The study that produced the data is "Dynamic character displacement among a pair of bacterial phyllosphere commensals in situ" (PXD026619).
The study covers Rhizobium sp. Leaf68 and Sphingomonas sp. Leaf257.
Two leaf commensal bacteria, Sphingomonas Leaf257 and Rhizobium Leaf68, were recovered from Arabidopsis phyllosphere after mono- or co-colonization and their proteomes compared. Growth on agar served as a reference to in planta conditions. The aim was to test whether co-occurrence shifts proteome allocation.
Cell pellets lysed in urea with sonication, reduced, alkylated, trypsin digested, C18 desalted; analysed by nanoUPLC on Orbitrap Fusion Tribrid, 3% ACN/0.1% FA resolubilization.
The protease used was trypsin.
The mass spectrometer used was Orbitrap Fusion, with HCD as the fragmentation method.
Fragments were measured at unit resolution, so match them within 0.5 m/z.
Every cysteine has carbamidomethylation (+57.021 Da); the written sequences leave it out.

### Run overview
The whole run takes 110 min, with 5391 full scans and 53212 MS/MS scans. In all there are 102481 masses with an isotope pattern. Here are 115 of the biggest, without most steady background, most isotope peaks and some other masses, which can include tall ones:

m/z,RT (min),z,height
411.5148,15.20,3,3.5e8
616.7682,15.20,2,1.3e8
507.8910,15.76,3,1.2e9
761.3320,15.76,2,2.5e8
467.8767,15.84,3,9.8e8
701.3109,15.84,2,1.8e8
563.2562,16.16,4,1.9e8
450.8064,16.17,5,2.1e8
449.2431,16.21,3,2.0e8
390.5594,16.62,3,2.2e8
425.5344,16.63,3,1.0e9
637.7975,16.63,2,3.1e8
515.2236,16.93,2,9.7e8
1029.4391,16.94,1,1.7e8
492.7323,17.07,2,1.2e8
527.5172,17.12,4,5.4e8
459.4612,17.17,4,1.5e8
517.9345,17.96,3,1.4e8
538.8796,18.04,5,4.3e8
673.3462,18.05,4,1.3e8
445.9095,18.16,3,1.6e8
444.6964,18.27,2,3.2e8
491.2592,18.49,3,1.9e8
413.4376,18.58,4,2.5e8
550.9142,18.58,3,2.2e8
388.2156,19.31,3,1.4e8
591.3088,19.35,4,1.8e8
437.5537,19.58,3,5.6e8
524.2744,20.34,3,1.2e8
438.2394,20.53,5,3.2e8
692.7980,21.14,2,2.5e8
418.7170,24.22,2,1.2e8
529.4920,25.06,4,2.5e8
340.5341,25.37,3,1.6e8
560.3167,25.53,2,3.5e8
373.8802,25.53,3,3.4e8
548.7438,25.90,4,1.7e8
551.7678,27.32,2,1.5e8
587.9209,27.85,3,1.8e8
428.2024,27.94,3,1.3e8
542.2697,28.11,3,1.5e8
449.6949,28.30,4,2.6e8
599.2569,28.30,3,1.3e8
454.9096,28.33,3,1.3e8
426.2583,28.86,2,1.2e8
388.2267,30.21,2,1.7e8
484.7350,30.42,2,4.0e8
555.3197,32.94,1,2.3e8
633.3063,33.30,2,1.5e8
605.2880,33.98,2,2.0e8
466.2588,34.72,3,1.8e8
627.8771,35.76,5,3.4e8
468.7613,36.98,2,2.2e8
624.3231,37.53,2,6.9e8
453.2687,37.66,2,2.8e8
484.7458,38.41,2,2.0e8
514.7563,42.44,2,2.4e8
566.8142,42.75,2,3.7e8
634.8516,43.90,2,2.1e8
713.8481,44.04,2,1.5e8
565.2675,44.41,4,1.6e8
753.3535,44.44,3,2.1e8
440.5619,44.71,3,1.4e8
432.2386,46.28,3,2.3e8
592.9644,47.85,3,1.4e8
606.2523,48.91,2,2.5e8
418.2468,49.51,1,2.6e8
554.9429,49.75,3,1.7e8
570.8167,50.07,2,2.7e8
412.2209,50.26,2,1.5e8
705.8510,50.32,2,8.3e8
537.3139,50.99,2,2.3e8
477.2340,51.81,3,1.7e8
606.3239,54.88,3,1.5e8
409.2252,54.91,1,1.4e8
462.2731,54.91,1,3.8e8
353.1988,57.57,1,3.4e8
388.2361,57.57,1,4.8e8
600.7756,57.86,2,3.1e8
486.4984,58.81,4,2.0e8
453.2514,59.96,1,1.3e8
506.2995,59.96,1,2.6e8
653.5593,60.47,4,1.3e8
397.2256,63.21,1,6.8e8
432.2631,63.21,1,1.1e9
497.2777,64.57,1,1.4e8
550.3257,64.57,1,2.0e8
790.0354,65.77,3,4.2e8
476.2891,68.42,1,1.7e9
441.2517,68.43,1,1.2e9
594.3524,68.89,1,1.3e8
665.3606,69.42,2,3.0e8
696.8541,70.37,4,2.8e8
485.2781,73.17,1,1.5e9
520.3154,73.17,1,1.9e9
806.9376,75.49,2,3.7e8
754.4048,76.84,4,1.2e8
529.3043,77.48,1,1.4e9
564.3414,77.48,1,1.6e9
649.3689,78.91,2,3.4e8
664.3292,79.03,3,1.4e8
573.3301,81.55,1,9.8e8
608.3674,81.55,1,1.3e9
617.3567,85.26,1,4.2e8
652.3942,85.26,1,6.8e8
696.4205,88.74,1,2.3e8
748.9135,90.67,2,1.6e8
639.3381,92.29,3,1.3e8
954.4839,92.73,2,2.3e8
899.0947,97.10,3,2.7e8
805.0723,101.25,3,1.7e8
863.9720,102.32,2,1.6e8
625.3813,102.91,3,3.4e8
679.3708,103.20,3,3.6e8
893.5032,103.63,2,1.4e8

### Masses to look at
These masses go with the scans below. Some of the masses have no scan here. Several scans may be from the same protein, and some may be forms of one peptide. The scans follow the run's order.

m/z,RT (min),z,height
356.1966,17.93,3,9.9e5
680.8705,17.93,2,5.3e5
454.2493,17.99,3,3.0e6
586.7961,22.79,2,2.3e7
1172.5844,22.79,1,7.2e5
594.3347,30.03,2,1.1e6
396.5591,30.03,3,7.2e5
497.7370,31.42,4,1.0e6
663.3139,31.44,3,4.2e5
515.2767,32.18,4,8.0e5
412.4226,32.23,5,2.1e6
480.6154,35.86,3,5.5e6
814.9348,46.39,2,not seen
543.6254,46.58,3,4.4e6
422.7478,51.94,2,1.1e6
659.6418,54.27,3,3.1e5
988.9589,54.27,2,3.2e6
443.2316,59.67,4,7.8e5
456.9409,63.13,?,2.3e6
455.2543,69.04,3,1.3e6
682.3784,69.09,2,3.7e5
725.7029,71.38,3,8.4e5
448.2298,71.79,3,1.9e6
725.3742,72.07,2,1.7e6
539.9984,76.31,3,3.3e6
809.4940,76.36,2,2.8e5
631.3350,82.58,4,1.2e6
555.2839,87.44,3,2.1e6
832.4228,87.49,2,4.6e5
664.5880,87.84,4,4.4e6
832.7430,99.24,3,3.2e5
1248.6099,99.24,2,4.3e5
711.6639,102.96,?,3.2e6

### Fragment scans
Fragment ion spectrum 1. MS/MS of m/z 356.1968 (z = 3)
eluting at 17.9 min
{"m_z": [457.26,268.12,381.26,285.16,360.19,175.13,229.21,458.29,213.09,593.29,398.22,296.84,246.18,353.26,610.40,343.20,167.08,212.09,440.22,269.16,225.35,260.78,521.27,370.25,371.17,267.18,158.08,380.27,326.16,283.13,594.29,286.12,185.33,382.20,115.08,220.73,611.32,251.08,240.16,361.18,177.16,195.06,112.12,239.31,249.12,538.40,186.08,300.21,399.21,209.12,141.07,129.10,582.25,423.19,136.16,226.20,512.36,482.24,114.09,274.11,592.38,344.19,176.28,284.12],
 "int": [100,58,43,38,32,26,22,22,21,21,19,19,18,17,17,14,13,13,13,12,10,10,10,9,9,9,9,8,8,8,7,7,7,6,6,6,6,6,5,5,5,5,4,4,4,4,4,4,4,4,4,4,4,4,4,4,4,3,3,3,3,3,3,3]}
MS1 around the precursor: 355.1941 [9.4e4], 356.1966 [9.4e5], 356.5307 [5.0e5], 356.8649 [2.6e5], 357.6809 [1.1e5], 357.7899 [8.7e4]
Matched peaks:
- y4, 457.26
- b2-NH3, 268.12
- b3-NH3, 381.26
- b2, 285.16
- y3, 360.19
- y1, 175.13
- y4++ or y2-NH3, 229.21
- y4 isotope, 458.29
- b3, 398.22
- b5-H2O++, 296.84
- y2, 246.18
- b5, 610.40
- y3-NH3, 343.20
- y4-NH3, 440.22
- a3, 370.25
- b2-H2O, 267.18
- y1-NH3, 158.08
- b3-H2O, 380.27
- b3-NH3 isotope, 382.20
- b5 isotope, 611.32
- y3 isotope, 361.18
- b3 isotope, 399.21
Best candidate: QRIPDPNAR
Match probability: 0.99
Close rivals: none in contention

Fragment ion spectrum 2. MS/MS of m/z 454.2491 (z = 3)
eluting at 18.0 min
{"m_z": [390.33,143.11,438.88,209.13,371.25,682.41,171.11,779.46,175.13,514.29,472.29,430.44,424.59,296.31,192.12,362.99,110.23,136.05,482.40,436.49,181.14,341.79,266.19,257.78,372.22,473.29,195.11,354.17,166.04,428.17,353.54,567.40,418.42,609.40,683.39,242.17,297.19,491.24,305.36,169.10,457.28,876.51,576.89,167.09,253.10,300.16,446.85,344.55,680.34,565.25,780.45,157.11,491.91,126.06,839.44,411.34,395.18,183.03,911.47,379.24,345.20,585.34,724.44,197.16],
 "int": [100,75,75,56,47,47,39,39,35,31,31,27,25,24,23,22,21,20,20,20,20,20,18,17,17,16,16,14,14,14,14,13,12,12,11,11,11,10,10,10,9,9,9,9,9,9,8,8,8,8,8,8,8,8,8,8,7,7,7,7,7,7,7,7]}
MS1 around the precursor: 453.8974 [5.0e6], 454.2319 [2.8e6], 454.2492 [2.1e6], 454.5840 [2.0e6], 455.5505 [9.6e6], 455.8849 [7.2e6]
Matched peaks:
- y8++, 390.33
- y9++, 438.88
- y4++, 209.13
- b4, 371.25
- y7, 682.41
- y8, 779.46
- y1, 175.13
- y5, 514.29
- y7++, 341.79
- y5++, 257.78
- b4 isotope, 372.22
- y7 isotope, 683.39
- a5, 457.28
- y9, 876.51
- b3, 300.16
- b6-NH3, 565.25
- y8 isotope, 780.45
- y6, 585.34
Best candidate: AIDANPPPAPGGKR
Match probability: 0.99
Close rivals: none in contention

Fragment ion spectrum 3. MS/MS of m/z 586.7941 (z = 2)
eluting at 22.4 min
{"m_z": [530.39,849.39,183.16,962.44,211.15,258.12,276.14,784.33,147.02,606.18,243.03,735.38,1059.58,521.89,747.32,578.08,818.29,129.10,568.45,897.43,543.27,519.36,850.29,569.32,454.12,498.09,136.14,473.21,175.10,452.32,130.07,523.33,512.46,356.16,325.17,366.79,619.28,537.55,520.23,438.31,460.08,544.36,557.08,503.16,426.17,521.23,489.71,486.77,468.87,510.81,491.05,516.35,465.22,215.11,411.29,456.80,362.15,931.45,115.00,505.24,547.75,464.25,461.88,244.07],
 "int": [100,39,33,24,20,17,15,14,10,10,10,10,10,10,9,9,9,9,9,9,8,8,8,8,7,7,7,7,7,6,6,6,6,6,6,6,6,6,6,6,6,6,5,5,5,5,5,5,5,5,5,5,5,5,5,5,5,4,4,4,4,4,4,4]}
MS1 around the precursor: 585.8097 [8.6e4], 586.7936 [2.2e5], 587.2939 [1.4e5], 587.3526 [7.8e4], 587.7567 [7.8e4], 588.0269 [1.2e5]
Matched peaks:
- y9++, 530.39
- y7, 849.39
- a2, 183.16
- y8, 962.44
- b2, 211.15
- y2-H2O, 258.12
- y2, 276.14
- y1, 147.02
- y5, 606.18
- y6, 735.38
- y9, 1059.58
- precursor-H2O++, 578.08
- y1-H2O, 129.10
- b8, 897.43
- y4, 519.36
- y7 isotope, 850.29
- b4, 438.31
Best candidate: IPLNESQDEK
Match probability: 0.99
Close rivals: none in contention

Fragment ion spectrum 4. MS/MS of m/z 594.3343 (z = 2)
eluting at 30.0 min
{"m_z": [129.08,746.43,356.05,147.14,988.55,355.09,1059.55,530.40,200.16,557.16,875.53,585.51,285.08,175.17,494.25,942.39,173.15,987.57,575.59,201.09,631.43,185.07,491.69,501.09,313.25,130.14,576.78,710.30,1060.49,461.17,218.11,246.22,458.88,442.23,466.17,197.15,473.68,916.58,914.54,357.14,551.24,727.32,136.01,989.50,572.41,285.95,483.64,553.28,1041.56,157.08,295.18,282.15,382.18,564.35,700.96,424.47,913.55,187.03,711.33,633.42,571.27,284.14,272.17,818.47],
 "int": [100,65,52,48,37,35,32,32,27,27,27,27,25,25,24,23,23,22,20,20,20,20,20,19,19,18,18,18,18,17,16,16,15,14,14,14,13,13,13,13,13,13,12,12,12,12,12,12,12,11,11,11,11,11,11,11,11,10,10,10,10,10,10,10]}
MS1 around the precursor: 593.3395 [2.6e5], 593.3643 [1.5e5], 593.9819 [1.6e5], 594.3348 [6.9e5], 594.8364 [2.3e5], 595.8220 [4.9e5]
Matched peaks:
- y1-H2O, 129.08
- y7, 746.43
- y1, 147.14
- y9, 988.55
- y10, 1059.55
- y10++, 530.40
- b2, 200.16
- y8, 875.53
- precursor-H2O++, 585.51
- y6, 631.43
- b3, 313.25
- y10 isotope, 1060.49
- y4, 461.17
- y2, 246.22
- b4, 442.23
- a9, 914.54
- y9 isotope, 989.50
- b10, 1041.56
- b3-H2O, 295.18
Best candidate: KALEDGLSQVK
Match probability: 0.99
Close rivals: none in contention

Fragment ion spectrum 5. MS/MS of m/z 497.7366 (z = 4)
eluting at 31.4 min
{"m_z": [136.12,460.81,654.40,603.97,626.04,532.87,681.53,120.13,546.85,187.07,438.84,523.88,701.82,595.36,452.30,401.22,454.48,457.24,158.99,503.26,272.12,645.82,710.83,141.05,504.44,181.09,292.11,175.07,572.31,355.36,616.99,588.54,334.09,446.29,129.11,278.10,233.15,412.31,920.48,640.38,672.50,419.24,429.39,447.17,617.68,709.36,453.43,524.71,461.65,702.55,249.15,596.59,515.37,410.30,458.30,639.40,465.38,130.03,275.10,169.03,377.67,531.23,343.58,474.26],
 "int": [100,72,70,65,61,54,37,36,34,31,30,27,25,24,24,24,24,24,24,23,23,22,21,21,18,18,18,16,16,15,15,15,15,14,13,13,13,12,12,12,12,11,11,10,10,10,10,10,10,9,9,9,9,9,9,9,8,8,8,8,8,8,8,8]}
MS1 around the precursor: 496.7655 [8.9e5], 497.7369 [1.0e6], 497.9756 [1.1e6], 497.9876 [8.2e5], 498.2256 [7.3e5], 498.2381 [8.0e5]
Matched peaks:
- imm. Y, 136.12
- y12++, 626.04
- y10++, 532.87
- imm. F, 120.13
- b2, 187.07
- y4, 457.24
- a2, 158.99
- y2, 272.12
- y1, 175.07
- y5, 572.31
- b3, 334.09
- y8, 920.48
- b12++, 640.38
- y6, 709.36
- y4 isotope, 458.30
- b2-H2O, 169.03
Best candidate: EGFIYQGEGSPNHDGKPR
Match probability: 0.99
Close rivals: none in contention

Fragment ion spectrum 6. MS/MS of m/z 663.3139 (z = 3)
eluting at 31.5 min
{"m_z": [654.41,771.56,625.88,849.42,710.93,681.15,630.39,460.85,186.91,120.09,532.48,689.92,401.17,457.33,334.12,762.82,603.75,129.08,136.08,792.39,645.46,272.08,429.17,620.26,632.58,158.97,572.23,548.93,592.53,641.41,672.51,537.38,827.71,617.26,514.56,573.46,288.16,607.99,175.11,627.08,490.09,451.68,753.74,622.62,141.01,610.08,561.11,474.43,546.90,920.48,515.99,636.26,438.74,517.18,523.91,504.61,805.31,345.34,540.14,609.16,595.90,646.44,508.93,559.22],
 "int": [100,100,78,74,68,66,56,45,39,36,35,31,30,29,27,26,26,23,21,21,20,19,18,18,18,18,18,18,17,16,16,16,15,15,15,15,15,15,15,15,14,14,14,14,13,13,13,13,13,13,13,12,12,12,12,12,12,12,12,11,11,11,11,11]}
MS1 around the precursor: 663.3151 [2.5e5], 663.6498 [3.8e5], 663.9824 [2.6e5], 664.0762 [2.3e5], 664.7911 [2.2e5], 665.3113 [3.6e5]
The same neutral mass as scan 5, in a different charge state and at about the same time. The peaks in common include that scan's b3, y1, y2, y4, y5, y8, y10++ and y12++.
Matched peaks:
- y14++, 771.56
- y12++, 625.88
- b2, 186.91
- imm. F, 120.09
- y10++, 532.48
- y13++, 689.92
- y4, 457.33
- b3, 334.12
- imm. Y, 136.08
- y2, 272.08
- b4-H2O, 429.17
- a2, 158.97
- y5, 572.23
- y15++, 827.71
- y1, 175.11
- b5, 610.08
- y8, 920.48
Best candidate: EGFIYQGEGSPNHDGKPR
Match probability: 0.99
Close rivals: none in contention

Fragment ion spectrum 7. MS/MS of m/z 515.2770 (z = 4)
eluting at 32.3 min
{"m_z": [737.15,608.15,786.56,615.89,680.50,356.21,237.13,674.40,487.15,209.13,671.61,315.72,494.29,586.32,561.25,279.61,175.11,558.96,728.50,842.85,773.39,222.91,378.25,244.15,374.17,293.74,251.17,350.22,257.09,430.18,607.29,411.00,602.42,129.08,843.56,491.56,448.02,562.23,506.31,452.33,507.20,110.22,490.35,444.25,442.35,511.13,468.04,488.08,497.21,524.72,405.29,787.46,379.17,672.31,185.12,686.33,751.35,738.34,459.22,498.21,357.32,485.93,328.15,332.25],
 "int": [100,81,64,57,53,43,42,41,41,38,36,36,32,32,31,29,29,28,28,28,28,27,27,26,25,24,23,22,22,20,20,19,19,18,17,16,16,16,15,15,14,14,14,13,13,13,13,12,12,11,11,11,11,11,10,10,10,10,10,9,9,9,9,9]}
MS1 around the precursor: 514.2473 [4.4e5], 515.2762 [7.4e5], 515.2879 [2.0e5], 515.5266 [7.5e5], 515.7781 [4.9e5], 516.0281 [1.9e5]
Matched peaks:
- y12++, 737.15
- y15+++, 608.15
- y13++, 786.56
- y10++, 615.89
- y11++, 680.50
- b2, 237.13
- b4, 487.15
- a2, 209.13
- y5++, 315.72
- y8++, 494.29
- b5, 586.32
- y1, 175.11
- y9++, 558.96
- y14++, 842.85
- b4++, 244.15
- b3, 374.17
- b5++, 293.74
- b6++, 350.22
- y7++, 430.18
- y3, 444.25
- b4 isotope, 488.08
- a4, 459.22
Best candidate: HVHLVLENEKNDADRLR
Match probability: 0.99
Close rivals: none in contention

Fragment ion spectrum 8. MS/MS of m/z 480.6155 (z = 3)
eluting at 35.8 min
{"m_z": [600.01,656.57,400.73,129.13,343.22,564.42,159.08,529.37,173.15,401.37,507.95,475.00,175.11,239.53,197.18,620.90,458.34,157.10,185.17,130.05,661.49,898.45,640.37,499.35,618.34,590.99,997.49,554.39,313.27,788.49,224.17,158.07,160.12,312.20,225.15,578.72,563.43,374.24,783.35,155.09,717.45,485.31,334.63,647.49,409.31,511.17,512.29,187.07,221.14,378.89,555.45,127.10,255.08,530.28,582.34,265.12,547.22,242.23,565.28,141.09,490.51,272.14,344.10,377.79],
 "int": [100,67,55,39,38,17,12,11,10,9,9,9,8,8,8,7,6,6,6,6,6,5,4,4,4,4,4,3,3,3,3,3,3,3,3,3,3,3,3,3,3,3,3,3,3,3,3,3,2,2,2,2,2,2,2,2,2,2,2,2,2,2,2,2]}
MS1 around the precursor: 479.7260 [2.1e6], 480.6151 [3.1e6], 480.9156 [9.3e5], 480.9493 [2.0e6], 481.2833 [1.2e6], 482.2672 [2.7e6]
Matched peaks:
- y11++, 600.01
- y12++, 656.57
- y7++, 400.73
- y6++, 343.22
- y10++, 564.42
- y5, 529.37
- y9++, 507.95
- precursor-H2O+++, 475.00
- y1, 175.11
- y8++, 458.34
- b6, 640.37
- b3, 313.27
- b2-H2O, 224.17
- b4-NH3, 409.31
- y5 isotope, 530.28
- b2, 242.23
Best candidate: KLALVDDRPGVTR
Match probability: 0.99
Close rivals: none in contention

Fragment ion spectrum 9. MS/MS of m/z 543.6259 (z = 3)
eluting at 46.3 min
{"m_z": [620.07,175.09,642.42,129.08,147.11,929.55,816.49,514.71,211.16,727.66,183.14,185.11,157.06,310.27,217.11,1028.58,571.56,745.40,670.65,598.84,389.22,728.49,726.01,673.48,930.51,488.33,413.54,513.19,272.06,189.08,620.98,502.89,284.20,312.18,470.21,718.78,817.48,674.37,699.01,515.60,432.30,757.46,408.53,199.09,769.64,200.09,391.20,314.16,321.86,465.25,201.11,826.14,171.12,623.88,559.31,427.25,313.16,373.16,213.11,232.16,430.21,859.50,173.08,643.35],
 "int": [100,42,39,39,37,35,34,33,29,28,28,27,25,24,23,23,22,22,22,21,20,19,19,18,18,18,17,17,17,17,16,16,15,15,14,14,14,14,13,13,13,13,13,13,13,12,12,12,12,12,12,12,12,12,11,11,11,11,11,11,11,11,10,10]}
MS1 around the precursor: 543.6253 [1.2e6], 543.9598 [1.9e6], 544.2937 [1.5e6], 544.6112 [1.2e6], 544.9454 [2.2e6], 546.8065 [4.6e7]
Matched peaks:
- y12++, 620.07
- y1 or b2, 175.09
- a2, 147.11
- y9, 929.55
- y8, 816.49
- y10++ or y15+++, 514.71
- b2-H2O or y1-H2O, 157.06
- y10, 1028.58
- y11++, 571.56
- y7, 745.40
- y13++, 670.65
- y9 isotope, 930.51
- b5, 488.33
- b3-H2O, 272.06
- b5-H2O, 470.21
- y8 isotope, 817.48
- y6, 674.37
- y4, 432.30
- b4, 391.20
- y9++, 465.25
- b4-H2O or y7++, 373.16
- y2, 232.16
Best candidate: SSDTPIVLAANKAEGR
Match probability: 0.99
Close rivals: none in contention

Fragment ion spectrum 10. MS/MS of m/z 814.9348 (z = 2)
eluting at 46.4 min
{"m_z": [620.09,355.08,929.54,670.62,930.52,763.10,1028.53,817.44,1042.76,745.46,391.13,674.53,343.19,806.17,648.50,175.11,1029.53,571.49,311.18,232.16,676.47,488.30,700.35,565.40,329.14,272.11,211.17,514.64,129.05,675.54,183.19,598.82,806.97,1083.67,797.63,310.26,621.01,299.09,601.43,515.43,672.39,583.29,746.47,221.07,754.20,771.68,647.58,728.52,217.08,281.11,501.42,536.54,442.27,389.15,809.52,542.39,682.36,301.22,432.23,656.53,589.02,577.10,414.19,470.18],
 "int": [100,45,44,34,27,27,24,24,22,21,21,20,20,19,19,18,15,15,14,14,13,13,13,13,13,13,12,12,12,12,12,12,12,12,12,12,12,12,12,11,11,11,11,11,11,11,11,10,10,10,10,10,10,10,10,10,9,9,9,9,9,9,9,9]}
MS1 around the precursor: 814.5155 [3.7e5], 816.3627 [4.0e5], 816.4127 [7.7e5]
The same neutral mass as scan 9, in a different charge state and at about the same time. Shared peaks include that scan's y4, y6, y7, y9, y10, y11++, y12++ and y13++.
Matched peaks:
- y12++, 620.09
- y9, 929.54
- y13++, 670.62
- y9 isotope, 930.52
- y10, 1028.53
- y7, 745.46
- b4, 391.13
- y6, 674.53
- y3-H2O, 343.19
- precursor-H2O++, 806.17
- b2 or y1, 175.11
- y10 isotope, 1029.53
- y11++, 571.49
- y2, 232.16
- b5, 488.30
- b7, 700.35
- b3-H2O, 272.11
- b6, 601.43
- a7, 672.39
- b6-H2O, 583.29
- y7 isotope, 746.47
- y15++, 771.68
- b7-H2O, 682.36
- y4, 432.23
- y4-H2O, 414.19
- b5-H2O, 470.18
Best candidate: SSDTPIVLAANKAEGR
Match probability: 0.99
Close rivals: none in contention

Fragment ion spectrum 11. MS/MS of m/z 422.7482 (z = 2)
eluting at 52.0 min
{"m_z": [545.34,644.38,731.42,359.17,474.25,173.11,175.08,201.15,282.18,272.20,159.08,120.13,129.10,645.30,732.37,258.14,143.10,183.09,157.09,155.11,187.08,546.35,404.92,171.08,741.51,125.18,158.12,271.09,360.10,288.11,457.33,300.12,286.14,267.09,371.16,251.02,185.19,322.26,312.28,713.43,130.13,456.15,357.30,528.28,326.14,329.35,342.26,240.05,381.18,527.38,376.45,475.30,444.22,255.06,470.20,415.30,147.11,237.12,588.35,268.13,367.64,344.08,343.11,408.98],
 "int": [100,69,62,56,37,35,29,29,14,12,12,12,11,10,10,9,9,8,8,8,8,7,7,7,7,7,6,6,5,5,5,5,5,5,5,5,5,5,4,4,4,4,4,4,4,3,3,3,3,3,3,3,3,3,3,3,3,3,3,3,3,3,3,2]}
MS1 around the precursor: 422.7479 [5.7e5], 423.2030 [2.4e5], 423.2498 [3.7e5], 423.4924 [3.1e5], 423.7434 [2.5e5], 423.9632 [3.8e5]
Matched peaks:
- y5, 545.34
- y6, 644.38
- y7, 731.42
- y3, 359.17
- y4, 474.25
- a2, 173.11
- y1, 175.08
- b2, 201.15
- b3-H2O, 282.18
- a3, 272.20
- y6 isotope, 645.30
- y7 isotope, 732.37
- b2-H2O, 183.09
- y1-H2O, 157.09
- y5 isotope, 546.35
- y3 isotope, 360.10
- b3, 300.12
- b4, 371.16
- y7-H2O, 713.43
- y5-NH3, 528.28
- y3-NH3, 342.26
- y5-H2O, 527.38
- y4 isotope, 475.30
Best candidate: LSVADALR
Match probability: 0.99
Close rivals: none in contention

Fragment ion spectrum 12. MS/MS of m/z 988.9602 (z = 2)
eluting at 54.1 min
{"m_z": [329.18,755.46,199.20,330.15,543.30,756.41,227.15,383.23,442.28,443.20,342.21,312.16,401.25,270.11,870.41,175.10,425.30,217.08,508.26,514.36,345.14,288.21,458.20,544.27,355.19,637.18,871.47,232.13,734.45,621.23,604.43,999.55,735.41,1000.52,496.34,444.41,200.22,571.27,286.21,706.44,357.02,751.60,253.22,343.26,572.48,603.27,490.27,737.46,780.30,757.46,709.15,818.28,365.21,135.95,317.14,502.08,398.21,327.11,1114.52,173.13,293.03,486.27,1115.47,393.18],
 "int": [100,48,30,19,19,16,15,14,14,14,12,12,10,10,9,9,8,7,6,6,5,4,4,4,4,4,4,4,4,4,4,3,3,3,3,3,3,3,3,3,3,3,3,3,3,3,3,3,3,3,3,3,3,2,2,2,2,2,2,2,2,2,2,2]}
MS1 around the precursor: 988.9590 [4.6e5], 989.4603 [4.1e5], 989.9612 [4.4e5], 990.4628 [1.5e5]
Matched peaks:
- y3, 329.18
- y7, 755.46
- a2, 199.20
- y5, 543.30
- y7 isotope, 756.41
- b2, 227.15
- y4, 442.28
- b4, 443.20
- b3, 342.21
- y3-NH3, 312.16
- y8, 870.41
- y1, 175.10
- b5, 514.36
- y5 isotope, 544.27
- y8 isotope, 871.47
- y2, 232.13
- b7, 734.45
- y9, 999.55
- b5-H2O, 496.34
- b6, 571.27
- a7, 706.44
- y7-H2O, 737.46
- y10, 1114.52
- a5, 486.27
Best candidate: IIDTAGYEDEDPDTLPGR
Match probability: 0.99
Close rivals: none in contention

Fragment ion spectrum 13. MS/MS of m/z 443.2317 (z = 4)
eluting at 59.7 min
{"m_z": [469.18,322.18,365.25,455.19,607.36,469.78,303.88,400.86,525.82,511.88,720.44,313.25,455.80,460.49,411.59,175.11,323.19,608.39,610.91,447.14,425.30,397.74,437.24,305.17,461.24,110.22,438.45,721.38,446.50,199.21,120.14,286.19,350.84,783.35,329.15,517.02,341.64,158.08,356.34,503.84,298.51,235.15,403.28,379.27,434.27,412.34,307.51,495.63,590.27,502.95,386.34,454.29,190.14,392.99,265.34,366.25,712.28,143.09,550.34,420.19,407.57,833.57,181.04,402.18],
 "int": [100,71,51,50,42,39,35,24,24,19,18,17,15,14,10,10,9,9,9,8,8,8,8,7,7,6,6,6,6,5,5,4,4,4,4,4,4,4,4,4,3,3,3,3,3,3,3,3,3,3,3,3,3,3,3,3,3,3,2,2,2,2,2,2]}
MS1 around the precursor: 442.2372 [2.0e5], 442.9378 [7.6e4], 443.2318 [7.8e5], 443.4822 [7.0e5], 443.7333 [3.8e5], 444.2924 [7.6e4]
Matched peaks:
- b8++, 469.18
- y2, 322.18
- b6++, 365.25
- y5, 607.36
- b7++, 400.86
- b9++, 525.82
- y6, 720.44
- b8+++, 313.25
- b8-H2O++, 460.49
- y1, 175.11
- y5 isotope, 608.39
- b11++, 610.91
- y3, 437.24
- y2-NH3, 305.17
- imm. H, 110.22
- y6 isotope, 721.38
- imm. F, 120.14
- y1-NH3, 158.08
- b6-NH3, 712.28
- y4, 550.34
- y3-NH3, 420.19
- y7, 833.57
Best candidate: DRREGDAHLLGLDFR
Match probability: 0.99
Close rivals: none in contention

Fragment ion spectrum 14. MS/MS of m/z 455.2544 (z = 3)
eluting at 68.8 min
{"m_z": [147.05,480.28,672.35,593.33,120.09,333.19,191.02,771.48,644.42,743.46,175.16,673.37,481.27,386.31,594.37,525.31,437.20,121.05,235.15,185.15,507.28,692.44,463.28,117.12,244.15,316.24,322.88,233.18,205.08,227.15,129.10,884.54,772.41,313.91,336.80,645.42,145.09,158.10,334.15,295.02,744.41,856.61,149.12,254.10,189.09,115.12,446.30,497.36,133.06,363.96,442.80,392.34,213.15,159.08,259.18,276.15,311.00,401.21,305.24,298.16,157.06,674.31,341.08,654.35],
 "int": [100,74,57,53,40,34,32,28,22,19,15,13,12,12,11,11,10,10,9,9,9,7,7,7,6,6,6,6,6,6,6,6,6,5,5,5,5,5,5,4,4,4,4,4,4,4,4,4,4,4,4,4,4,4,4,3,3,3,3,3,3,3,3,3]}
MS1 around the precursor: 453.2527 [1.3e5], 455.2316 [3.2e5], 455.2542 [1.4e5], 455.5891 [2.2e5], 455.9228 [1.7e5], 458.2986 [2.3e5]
Matched peaks:
- y4, 480.28
- b6, 672.35
- y5, 593.33
- imm. F, 120.09
- y3, 333.19
- b7, 771.48
- a6, 644.42
- a7, 743.46
- y1, 175.16
- b6 isotope, 673.37
- y4 isotope, 481.27
- b7++, 386.31
- y5 isotope, 594.37
- b5, 525.31
- b5-H2O or b9-H2O++, 507.28
- y6, 692.44
- y4-NH3, 463.28
- b2, 244.15
- b2-NH3, 227.15
- b8, 884.54
- b7 isotope, 772.41
- b6++, 336.80
- b8++, 442.80
- y2-NH3, 259.18
- y2, 276.15
- b6-H2O, 654.35
Best candidate: SRPPSFVIFGTR
Match probability: 0.99
Close rivals: none in contention

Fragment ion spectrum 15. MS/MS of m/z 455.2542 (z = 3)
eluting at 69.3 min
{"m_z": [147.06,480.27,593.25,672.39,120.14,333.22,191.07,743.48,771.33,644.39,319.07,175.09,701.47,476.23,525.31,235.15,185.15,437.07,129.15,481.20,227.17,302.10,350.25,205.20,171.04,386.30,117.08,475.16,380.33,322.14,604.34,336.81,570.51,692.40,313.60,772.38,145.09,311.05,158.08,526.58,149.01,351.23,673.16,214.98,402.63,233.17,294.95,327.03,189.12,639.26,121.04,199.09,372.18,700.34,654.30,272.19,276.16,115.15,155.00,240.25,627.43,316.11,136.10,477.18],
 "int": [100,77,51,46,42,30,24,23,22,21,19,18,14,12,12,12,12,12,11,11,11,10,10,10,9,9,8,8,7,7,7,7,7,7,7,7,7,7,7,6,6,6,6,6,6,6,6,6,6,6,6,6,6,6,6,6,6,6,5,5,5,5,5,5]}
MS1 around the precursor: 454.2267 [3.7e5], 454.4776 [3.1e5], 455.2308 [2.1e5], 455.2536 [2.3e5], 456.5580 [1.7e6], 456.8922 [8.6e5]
The same precursor as scan 14 and at about the same time. The peaks in common include that scan's b7, b7++, y1, y2, y3, y4, y5 and y6.
Matched peaks:
- y4, 480.27
- y5, 593.25
- b6, 672.39
- imm. F, 120.14
- y3, 333.22
- b7, 771.33
- y1, 175.09
- b5, 525.31
- y4 isotope, 481.20
- b2-NH3, 227.17
- b3++, 171.04
- b7++, 386.30
- b6++, 336.81
- y6, 692.40
- b7 isotope, 772.38
- y2, 276.16
Best candidate: SRPPSFVIFGTR
Match probability: 0.99
Close rivals: none in contention

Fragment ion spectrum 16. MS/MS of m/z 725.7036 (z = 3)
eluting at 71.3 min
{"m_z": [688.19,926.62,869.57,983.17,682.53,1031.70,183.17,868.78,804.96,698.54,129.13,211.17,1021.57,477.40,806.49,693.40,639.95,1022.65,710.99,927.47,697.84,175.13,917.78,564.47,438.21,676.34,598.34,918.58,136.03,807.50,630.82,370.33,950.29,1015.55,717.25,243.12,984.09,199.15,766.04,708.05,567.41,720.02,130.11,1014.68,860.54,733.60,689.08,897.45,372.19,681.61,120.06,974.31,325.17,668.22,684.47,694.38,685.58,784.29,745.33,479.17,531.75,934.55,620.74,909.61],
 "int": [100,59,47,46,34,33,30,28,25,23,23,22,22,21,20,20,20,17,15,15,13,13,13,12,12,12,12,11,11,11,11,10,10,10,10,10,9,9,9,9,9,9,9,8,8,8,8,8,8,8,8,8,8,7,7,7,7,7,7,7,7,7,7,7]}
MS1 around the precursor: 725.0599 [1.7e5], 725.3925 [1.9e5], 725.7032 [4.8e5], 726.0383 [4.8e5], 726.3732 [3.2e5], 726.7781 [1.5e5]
Compared with scan 3, the neutral mass is about 1002.52 Da heavier. Shared peaks include that scan's b2, b4 and b8. Moved by the same mass, divided by the ion's charge: scan 3's y9++ to 1031.70 (y17++ here).
Matched peaks:
- y17+++, 688.19
- y15++, 926.62
- y14++, 869.57
- y16++, 983.17
- y17++, 1031.70
- a2, 183.17
- y13++, 804.96
- b2, 211.17
- y8, 1021.57
- y6, 806.49
- y5, 693.40
- y10++, 639.95
- y8 isotope, 1022.65
- y11++, 697.84
- y1, 175.13
- y4, 564.47
- b4, 438.21
- y5-NH3 or b12-H2O++, 676.34
- y6 isotope, 807.50
- b5, 567.41
- precursor-H2O+++, 720.02
- b8, 897.45
- imm. F, 120.06
- y5 isotope, 694.38
- y7, 934.55
Best candidate: IPLNESQDEKSQIEEFIR
Match probability: 0.99
Close rivals: none in contention

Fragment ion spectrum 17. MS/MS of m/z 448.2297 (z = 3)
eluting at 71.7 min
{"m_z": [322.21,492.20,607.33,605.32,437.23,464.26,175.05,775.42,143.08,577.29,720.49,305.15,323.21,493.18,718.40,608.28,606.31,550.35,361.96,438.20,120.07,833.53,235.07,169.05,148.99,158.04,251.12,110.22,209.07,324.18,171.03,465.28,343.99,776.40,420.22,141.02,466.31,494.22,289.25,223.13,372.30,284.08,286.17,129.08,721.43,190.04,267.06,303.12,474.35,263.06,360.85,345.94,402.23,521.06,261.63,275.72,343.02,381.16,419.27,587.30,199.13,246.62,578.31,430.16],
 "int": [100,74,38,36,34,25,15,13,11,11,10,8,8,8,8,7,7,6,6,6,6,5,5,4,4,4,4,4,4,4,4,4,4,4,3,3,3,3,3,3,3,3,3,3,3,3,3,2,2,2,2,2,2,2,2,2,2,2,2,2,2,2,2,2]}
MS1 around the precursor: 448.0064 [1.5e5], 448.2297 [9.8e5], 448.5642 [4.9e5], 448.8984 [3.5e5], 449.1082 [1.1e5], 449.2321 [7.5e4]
Compared with scan 13, this peptide measures about 427.23 Da lighter. The peaks in common include that scan's y1, y2, y3, y4, y5, y6 and y7.
Matched peaks:
- y2, 322.21
- b5-H2O, 492.20
- y5, 607.33
- b6-H2O, 605.32
- y3, 437.23
- y1, 175.05
- b8-H2O, 775.42
- y6, 720.49
- y2-NH3, 305.15
- b5-H2O isotope, 493.18
- b7-H2O, 718.40
- y5 isotope, 608.28
- b6-H2O isotope, 606.31
- y4, 550.35
- y3 isotope, 438.20
- imm. F, 120.07
- y7, 833.53
- b2-H2O, 169.05
- b8-H2O isotope, 776.40
- y3-NH3, 420.22
- b3-H2O, 284.08
- y6 isotope, 721.43
- y6++, 360.85
Best candidate: EGDAHLLGLDFR
Match probability: 0.99
Close rivals: none in contention

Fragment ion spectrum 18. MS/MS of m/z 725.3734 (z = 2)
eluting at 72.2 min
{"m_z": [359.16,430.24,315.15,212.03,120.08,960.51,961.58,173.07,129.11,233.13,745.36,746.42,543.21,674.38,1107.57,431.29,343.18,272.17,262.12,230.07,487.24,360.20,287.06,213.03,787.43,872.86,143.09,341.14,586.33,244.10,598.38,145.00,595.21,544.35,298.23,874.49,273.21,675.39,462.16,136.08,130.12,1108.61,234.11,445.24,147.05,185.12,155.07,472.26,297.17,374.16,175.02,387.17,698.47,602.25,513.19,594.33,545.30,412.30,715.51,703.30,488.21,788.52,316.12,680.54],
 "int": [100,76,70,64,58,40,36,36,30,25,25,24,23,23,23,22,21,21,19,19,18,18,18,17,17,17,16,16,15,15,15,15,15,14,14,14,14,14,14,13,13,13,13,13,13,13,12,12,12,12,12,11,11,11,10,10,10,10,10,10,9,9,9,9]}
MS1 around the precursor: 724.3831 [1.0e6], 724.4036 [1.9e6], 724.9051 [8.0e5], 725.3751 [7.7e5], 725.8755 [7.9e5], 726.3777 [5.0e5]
Matched peaks:
- y3, 359.16
- y4, 430.24
- a4, 315.15
- b3-H2O, 212.03
- imm. F, 120.08
- y9, 960.51
- b2, 173.07
- y1-H2O, 129.11
- y7, 745.36
- y5, 543.21
- y6, 674.38
- y10, 1107.57
- y4 isotope, 431.29
- b4, 343.18
- y2, 262.12
- b3, 230.07
- y3 isotope, 360.20
- y3-H2O, 341.14
- y2-H2O, 244.10
- a2, 145.00
- a5, 462.16
- y10 isotope, 1108.61
- y1, 147.05
- b2-H2O, 155.07
- b5-H2O, 472.26
Best candidate: ATGLFSQAMIAPDK
Match probability: 0.99
Close rivals: none in contention

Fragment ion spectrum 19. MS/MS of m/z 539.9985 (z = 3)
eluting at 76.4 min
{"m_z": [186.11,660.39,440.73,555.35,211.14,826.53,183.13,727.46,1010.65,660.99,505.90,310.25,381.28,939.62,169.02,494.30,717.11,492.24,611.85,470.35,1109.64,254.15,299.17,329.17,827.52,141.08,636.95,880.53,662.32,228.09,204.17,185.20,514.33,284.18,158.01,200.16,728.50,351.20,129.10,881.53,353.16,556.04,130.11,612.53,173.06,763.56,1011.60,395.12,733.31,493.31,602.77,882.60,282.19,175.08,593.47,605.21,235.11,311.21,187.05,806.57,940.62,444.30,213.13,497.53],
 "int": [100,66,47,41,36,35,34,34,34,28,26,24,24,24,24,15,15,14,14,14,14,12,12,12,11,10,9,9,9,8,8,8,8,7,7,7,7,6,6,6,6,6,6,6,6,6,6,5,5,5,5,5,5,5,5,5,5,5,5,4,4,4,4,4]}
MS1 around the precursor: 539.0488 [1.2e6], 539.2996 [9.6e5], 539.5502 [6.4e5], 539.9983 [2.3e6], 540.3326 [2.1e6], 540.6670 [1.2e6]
Matched peaks:
- b2, 186.11
- y13++, 660.39
- y13+++, 440.73
- y11++, 555.35
- y8, 826.53
- y7, 727.46
- y10, 1010.65
- y10++, 505.90
- y9, 939.62
- b2-NH3, 169.02
- y14++, 717.11
- b5-NH3, 492.24
- y12++, 611.85
- y9++, 470.35
- y11, 1109.64
- b3, 299.17
- y8 isotope, 827.52
- y2, 204.17
- y5, 514.33
- y7 isotope, 728.50
- y1-H2O, 129.10
- y10 isotope, 1011.60
- b5-NH3 isotope, 493.31
- b3-NH3, 282.19
- y9 isotope, 940.62
Best candidate: ANLPIVAIVGRPNVGK
Match probability: 0.99
Close rivals: none in contention

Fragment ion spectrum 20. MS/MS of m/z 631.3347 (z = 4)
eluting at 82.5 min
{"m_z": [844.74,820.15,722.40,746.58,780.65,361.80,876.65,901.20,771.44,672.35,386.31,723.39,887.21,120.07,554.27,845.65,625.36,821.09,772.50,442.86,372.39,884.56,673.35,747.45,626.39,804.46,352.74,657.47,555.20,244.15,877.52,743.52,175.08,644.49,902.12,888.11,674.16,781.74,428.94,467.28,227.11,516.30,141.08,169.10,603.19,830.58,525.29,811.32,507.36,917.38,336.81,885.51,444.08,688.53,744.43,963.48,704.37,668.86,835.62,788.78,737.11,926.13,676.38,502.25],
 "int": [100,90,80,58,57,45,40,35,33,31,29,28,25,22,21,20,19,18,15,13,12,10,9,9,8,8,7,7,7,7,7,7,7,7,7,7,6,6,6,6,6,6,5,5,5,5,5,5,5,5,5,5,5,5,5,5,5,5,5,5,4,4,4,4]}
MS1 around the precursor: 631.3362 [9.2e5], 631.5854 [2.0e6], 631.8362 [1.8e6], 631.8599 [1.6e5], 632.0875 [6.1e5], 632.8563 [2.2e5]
Relative to scan 14, the neutral mass is about 1158.57 Da heavier. The peaks in common include that scan's b5, b6, b6++, b7, b7++, b8, b8++ and y1.
Matched peaks:
- b15++, 844.74
- y14++, 820.15
- y6, 722.40
- y13++, 746.58
- b14++, 780.65
- y6++, 361.80
- y15++, 876.65
- b16++, 901.20
- b7, 771.44
- b6, 672.35
- b7++, 386.31
- y6 isotope, 723.39
- imm. F, 120.07
- y4, 554.27
- y5, 625.36
- b7 isotope, 772.50
- b8++, 442.86
- b8, 884.56
- y5 isotope, 626.39
- y4 isotope, 555.20
- b2, 244.15
- y1, 175.08
- y3, 467.28
- b2-NH3, 227.11
- b9++, 516.30
- b5, 525.29
- b6++, 336.81
- b8 isotope, 885.51
- y8, 963.48
- y6-H2O, 704.37
- y16++, 926.13
Best candidate: SRPPSFVIFGTRVDQLPASYER
Match probability: 0.99
Close rivals: none in contention

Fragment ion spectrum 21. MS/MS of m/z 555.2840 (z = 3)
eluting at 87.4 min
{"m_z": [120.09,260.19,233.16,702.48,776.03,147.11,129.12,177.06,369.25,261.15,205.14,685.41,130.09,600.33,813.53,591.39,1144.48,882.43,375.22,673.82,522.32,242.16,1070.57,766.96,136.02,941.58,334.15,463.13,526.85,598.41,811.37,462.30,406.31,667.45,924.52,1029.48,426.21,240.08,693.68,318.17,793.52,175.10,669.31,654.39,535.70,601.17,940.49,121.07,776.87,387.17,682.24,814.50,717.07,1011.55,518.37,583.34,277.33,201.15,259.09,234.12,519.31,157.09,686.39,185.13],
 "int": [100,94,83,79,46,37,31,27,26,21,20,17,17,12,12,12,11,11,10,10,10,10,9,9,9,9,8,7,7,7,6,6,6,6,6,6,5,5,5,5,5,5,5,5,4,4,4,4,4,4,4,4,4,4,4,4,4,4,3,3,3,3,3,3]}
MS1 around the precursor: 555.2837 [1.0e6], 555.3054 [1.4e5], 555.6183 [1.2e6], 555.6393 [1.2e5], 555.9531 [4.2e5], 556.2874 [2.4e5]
Matched peaks:
- imm. F, 120.09
- y2, 260.19
- a2, 233.16
- y11++, 702.48
- y12++, 776.03
- y1, 147.11
- y1-H2O, 129.12
- y5, 685.41
- y9++, 600.33
- y6, 813.53
- y9-H2O++, 591.39
- y3, 375.22
- y10++, 673.82
- y4, 522.32
- y2-H2O, 242.16
- y8, 1070.57
- y12-H2O++, 766.96
- imm. Y, 136.02
- y7, 941.58
- y5-H2O, 667.45
- y7-NH3, 924.52
- b7++, 426.21
- b3, 318.17
- y8++, 535.70
- y6 isotope, 814.50
- y5 isotope, 686.39
Best candidate: LFGFEEQKYFDIK
Match probability: 0.99
Close rivals: none in contention

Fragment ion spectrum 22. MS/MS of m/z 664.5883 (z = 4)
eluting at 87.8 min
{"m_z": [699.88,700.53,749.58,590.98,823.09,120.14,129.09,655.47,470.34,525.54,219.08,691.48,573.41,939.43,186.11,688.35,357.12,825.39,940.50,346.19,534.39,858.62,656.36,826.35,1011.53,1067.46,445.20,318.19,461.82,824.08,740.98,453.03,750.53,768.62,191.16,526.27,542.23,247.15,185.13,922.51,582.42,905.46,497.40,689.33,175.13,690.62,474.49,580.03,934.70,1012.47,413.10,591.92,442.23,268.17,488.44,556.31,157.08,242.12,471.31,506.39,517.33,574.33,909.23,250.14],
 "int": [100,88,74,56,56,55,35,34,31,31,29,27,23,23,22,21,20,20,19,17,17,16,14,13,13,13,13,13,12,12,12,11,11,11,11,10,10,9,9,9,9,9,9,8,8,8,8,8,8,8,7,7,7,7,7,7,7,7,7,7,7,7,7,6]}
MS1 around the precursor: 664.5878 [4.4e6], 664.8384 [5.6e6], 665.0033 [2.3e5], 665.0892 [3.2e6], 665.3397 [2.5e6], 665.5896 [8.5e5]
Matched peaks:
- y12++, 699.88
- y13++, 749.58
- y10++, 590.98
- y14++, 823.09
- imm. F, 120.14
- b7, 655.47
- y8++, 470.34
- y5, 573.41
- y8, 939.43
- b2, 186.11
- y6, 688.35
- y7, 825.39
- y3, 346.19
- y9++, 534.39
- y15++, 858.62
- b7 isotope, 656.36
- y7 isotope, 826.35
- b11, 1011.53
- y9, 1067.46
- y4, 445.20
- b6, 542.23
- b10-H2O or y8-NH3, 922.51
- y6 isotope, 689.33
- y1, 175.13
- b12++, 580.03
- b11 isotope, 1012.47
- y5-NH3, 556.31
- y1-H2O, 157.08
- b11++, 506.39
- y5 isotope, 574.33
- y16++, 909.23
Best candidate: GKPSGDLPSTAFVAFLQNHDQVGNR
Match probability: 0.99
Close rivals: none in contention

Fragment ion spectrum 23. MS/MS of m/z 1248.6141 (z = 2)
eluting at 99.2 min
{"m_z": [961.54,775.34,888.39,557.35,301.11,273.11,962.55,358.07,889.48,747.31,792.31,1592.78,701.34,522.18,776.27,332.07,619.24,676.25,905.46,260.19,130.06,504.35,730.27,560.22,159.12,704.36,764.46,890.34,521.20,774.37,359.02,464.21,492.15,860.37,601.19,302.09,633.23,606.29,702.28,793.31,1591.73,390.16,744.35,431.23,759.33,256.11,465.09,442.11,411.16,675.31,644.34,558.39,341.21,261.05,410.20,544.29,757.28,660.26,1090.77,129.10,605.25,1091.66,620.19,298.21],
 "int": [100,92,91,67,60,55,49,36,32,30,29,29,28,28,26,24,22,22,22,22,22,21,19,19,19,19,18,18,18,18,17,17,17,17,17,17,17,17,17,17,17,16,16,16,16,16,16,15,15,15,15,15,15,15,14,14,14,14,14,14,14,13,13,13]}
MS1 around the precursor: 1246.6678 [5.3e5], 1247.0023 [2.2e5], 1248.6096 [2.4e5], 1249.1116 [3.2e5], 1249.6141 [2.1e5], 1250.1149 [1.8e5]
Matched peaks:
- y9, 961.54
- b7-NH3, 775.34
- b8-NH3, 888.39
- y5, 557.35
- b2, 301.11
- a2, 273.11
- y9 isotope, 962.55
- b3, 358.07
- b8-NH3 isotope, 889.48
- b7, 792.31
- y7, 701.34
- b7-NH3 isotope, 776.27
- b5-NH3, 619.24
- b6-NH3, 676.25
- b8, 905.46
- y2, 260.19
- y1-NH3, 130.06
- imm. W, 159.12
- b4, 521.20
- b7-H2O, 774.37
- y7 isotope, 702.28
- b7 isotope, 793.31
- y15, 1591.73
- b6-H2O, 675.31
- y6, 644.34
- y5 isotope, 558.39
- b3-NH3, 341.21
- y1-H2O, 129.10
Best candidate: NWGYDGVLPYAVAEPYGSPAELK
Match probability: 0.99
Close rivals: none in contention

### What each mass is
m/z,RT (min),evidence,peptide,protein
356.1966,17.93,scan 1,QRIPDPNAR,treZ
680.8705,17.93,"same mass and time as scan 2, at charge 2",AIDANPPPAPGGKR,a variant or close relative of der
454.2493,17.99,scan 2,AIDANPPPAPGGKR,a variant or close relative of der
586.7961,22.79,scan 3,IPLNESQDEK,hppD
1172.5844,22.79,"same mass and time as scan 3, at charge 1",IPLNESQDEK,hppD
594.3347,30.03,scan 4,KALEDGLSQVK,der
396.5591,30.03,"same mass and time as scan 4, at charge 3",KALEDGLSQVK,der
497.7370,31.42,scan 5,EGFIYQGEGSPNHDGKPR,treZ
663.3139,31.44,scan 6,EGFIYQGEGSPNHDGKPR,treZ
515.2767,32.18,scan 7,HVHLVLENEKNDADRLR,treZ
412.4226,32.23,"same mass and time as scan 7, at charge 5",HVHLVLENEKNDADRLR,treZ
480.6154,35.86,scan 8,KLALVDDRPGVTR,der
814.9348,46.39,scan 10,SSDTPIVLAANKAEGR,der
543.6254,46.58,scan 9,SSDTPIVLAANKAEGR,der
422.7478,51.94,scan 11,LSVADALR,der
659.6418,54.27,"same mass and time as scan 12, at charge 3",IIDTAGYEDEDPDTLPGR,der
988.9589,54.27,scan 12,IIDTAGYEDEDPDTLPGR,der
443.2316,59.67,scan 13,DRREGDAHLLGLDFR,der
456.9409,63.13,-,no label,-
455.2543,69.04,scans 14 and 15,SRPPSFVIFGTR,der
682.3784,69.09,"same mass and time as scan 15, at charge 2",SRPPSFVIFGTR,der
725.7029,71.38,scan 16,IPLNESQDEKSQIEEFIR,hppD
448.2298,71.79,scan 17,EGDAHLLGLDFR,der
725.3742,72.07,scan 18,ATGLFSQAMIAPDK,hppD
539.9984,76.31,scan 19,ANLPIVAIVGRPNVGK,der
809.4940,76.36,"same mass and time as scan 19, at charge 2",ANLPIVAIVGRPNVGK,der
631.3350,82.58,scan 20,SRPPSFVIFGTRVDQLPASYER,der
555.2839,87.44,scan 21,LFGFEEQKYFDIK,hppD
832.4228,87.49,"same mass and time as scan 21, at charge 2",LFGFEEQKYFDIK,hppD
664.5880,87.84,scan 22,GKPSGDLPSTAFVAFLQNHDQVGNR,treZ
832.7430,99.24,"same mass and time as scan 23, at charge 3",NWGYDGVLPYAVAEPYGSPAELK,treZ
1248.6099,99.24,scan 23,NWGYDGVLPYAVAEPYGSPAELK,treZ
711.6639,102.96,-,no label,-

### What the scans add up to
- Scans 1, 5, 6, 7, 22 and 23: 5 peptides of Malto-oligosyltrehalose trehalohydrolase (treZ, A0ABU5LKT7, Sphingomonas sanguinis). These scans cover residues 150-172, 277-293, 338-380 and 458-466 of its 564 residues.
- Scans 2, 4, 8, 9, 10, 11, 12, 13, 14, 15, 17, 19 and 20: 11 peptides of GTPase Der (der, A0ABU5LL73, Sphingomonas sanguinis) or of its close relatives.
- Scans 3, 16, 18 and 21: 4 peptides of 4-hydroxyphenylpyruvate dioxygenase (hppD, A0ABU5LKN8, Sphingomonas sanguinis). These scans cover residues 180-192, 195-208 and 212-229 of its 353 residues.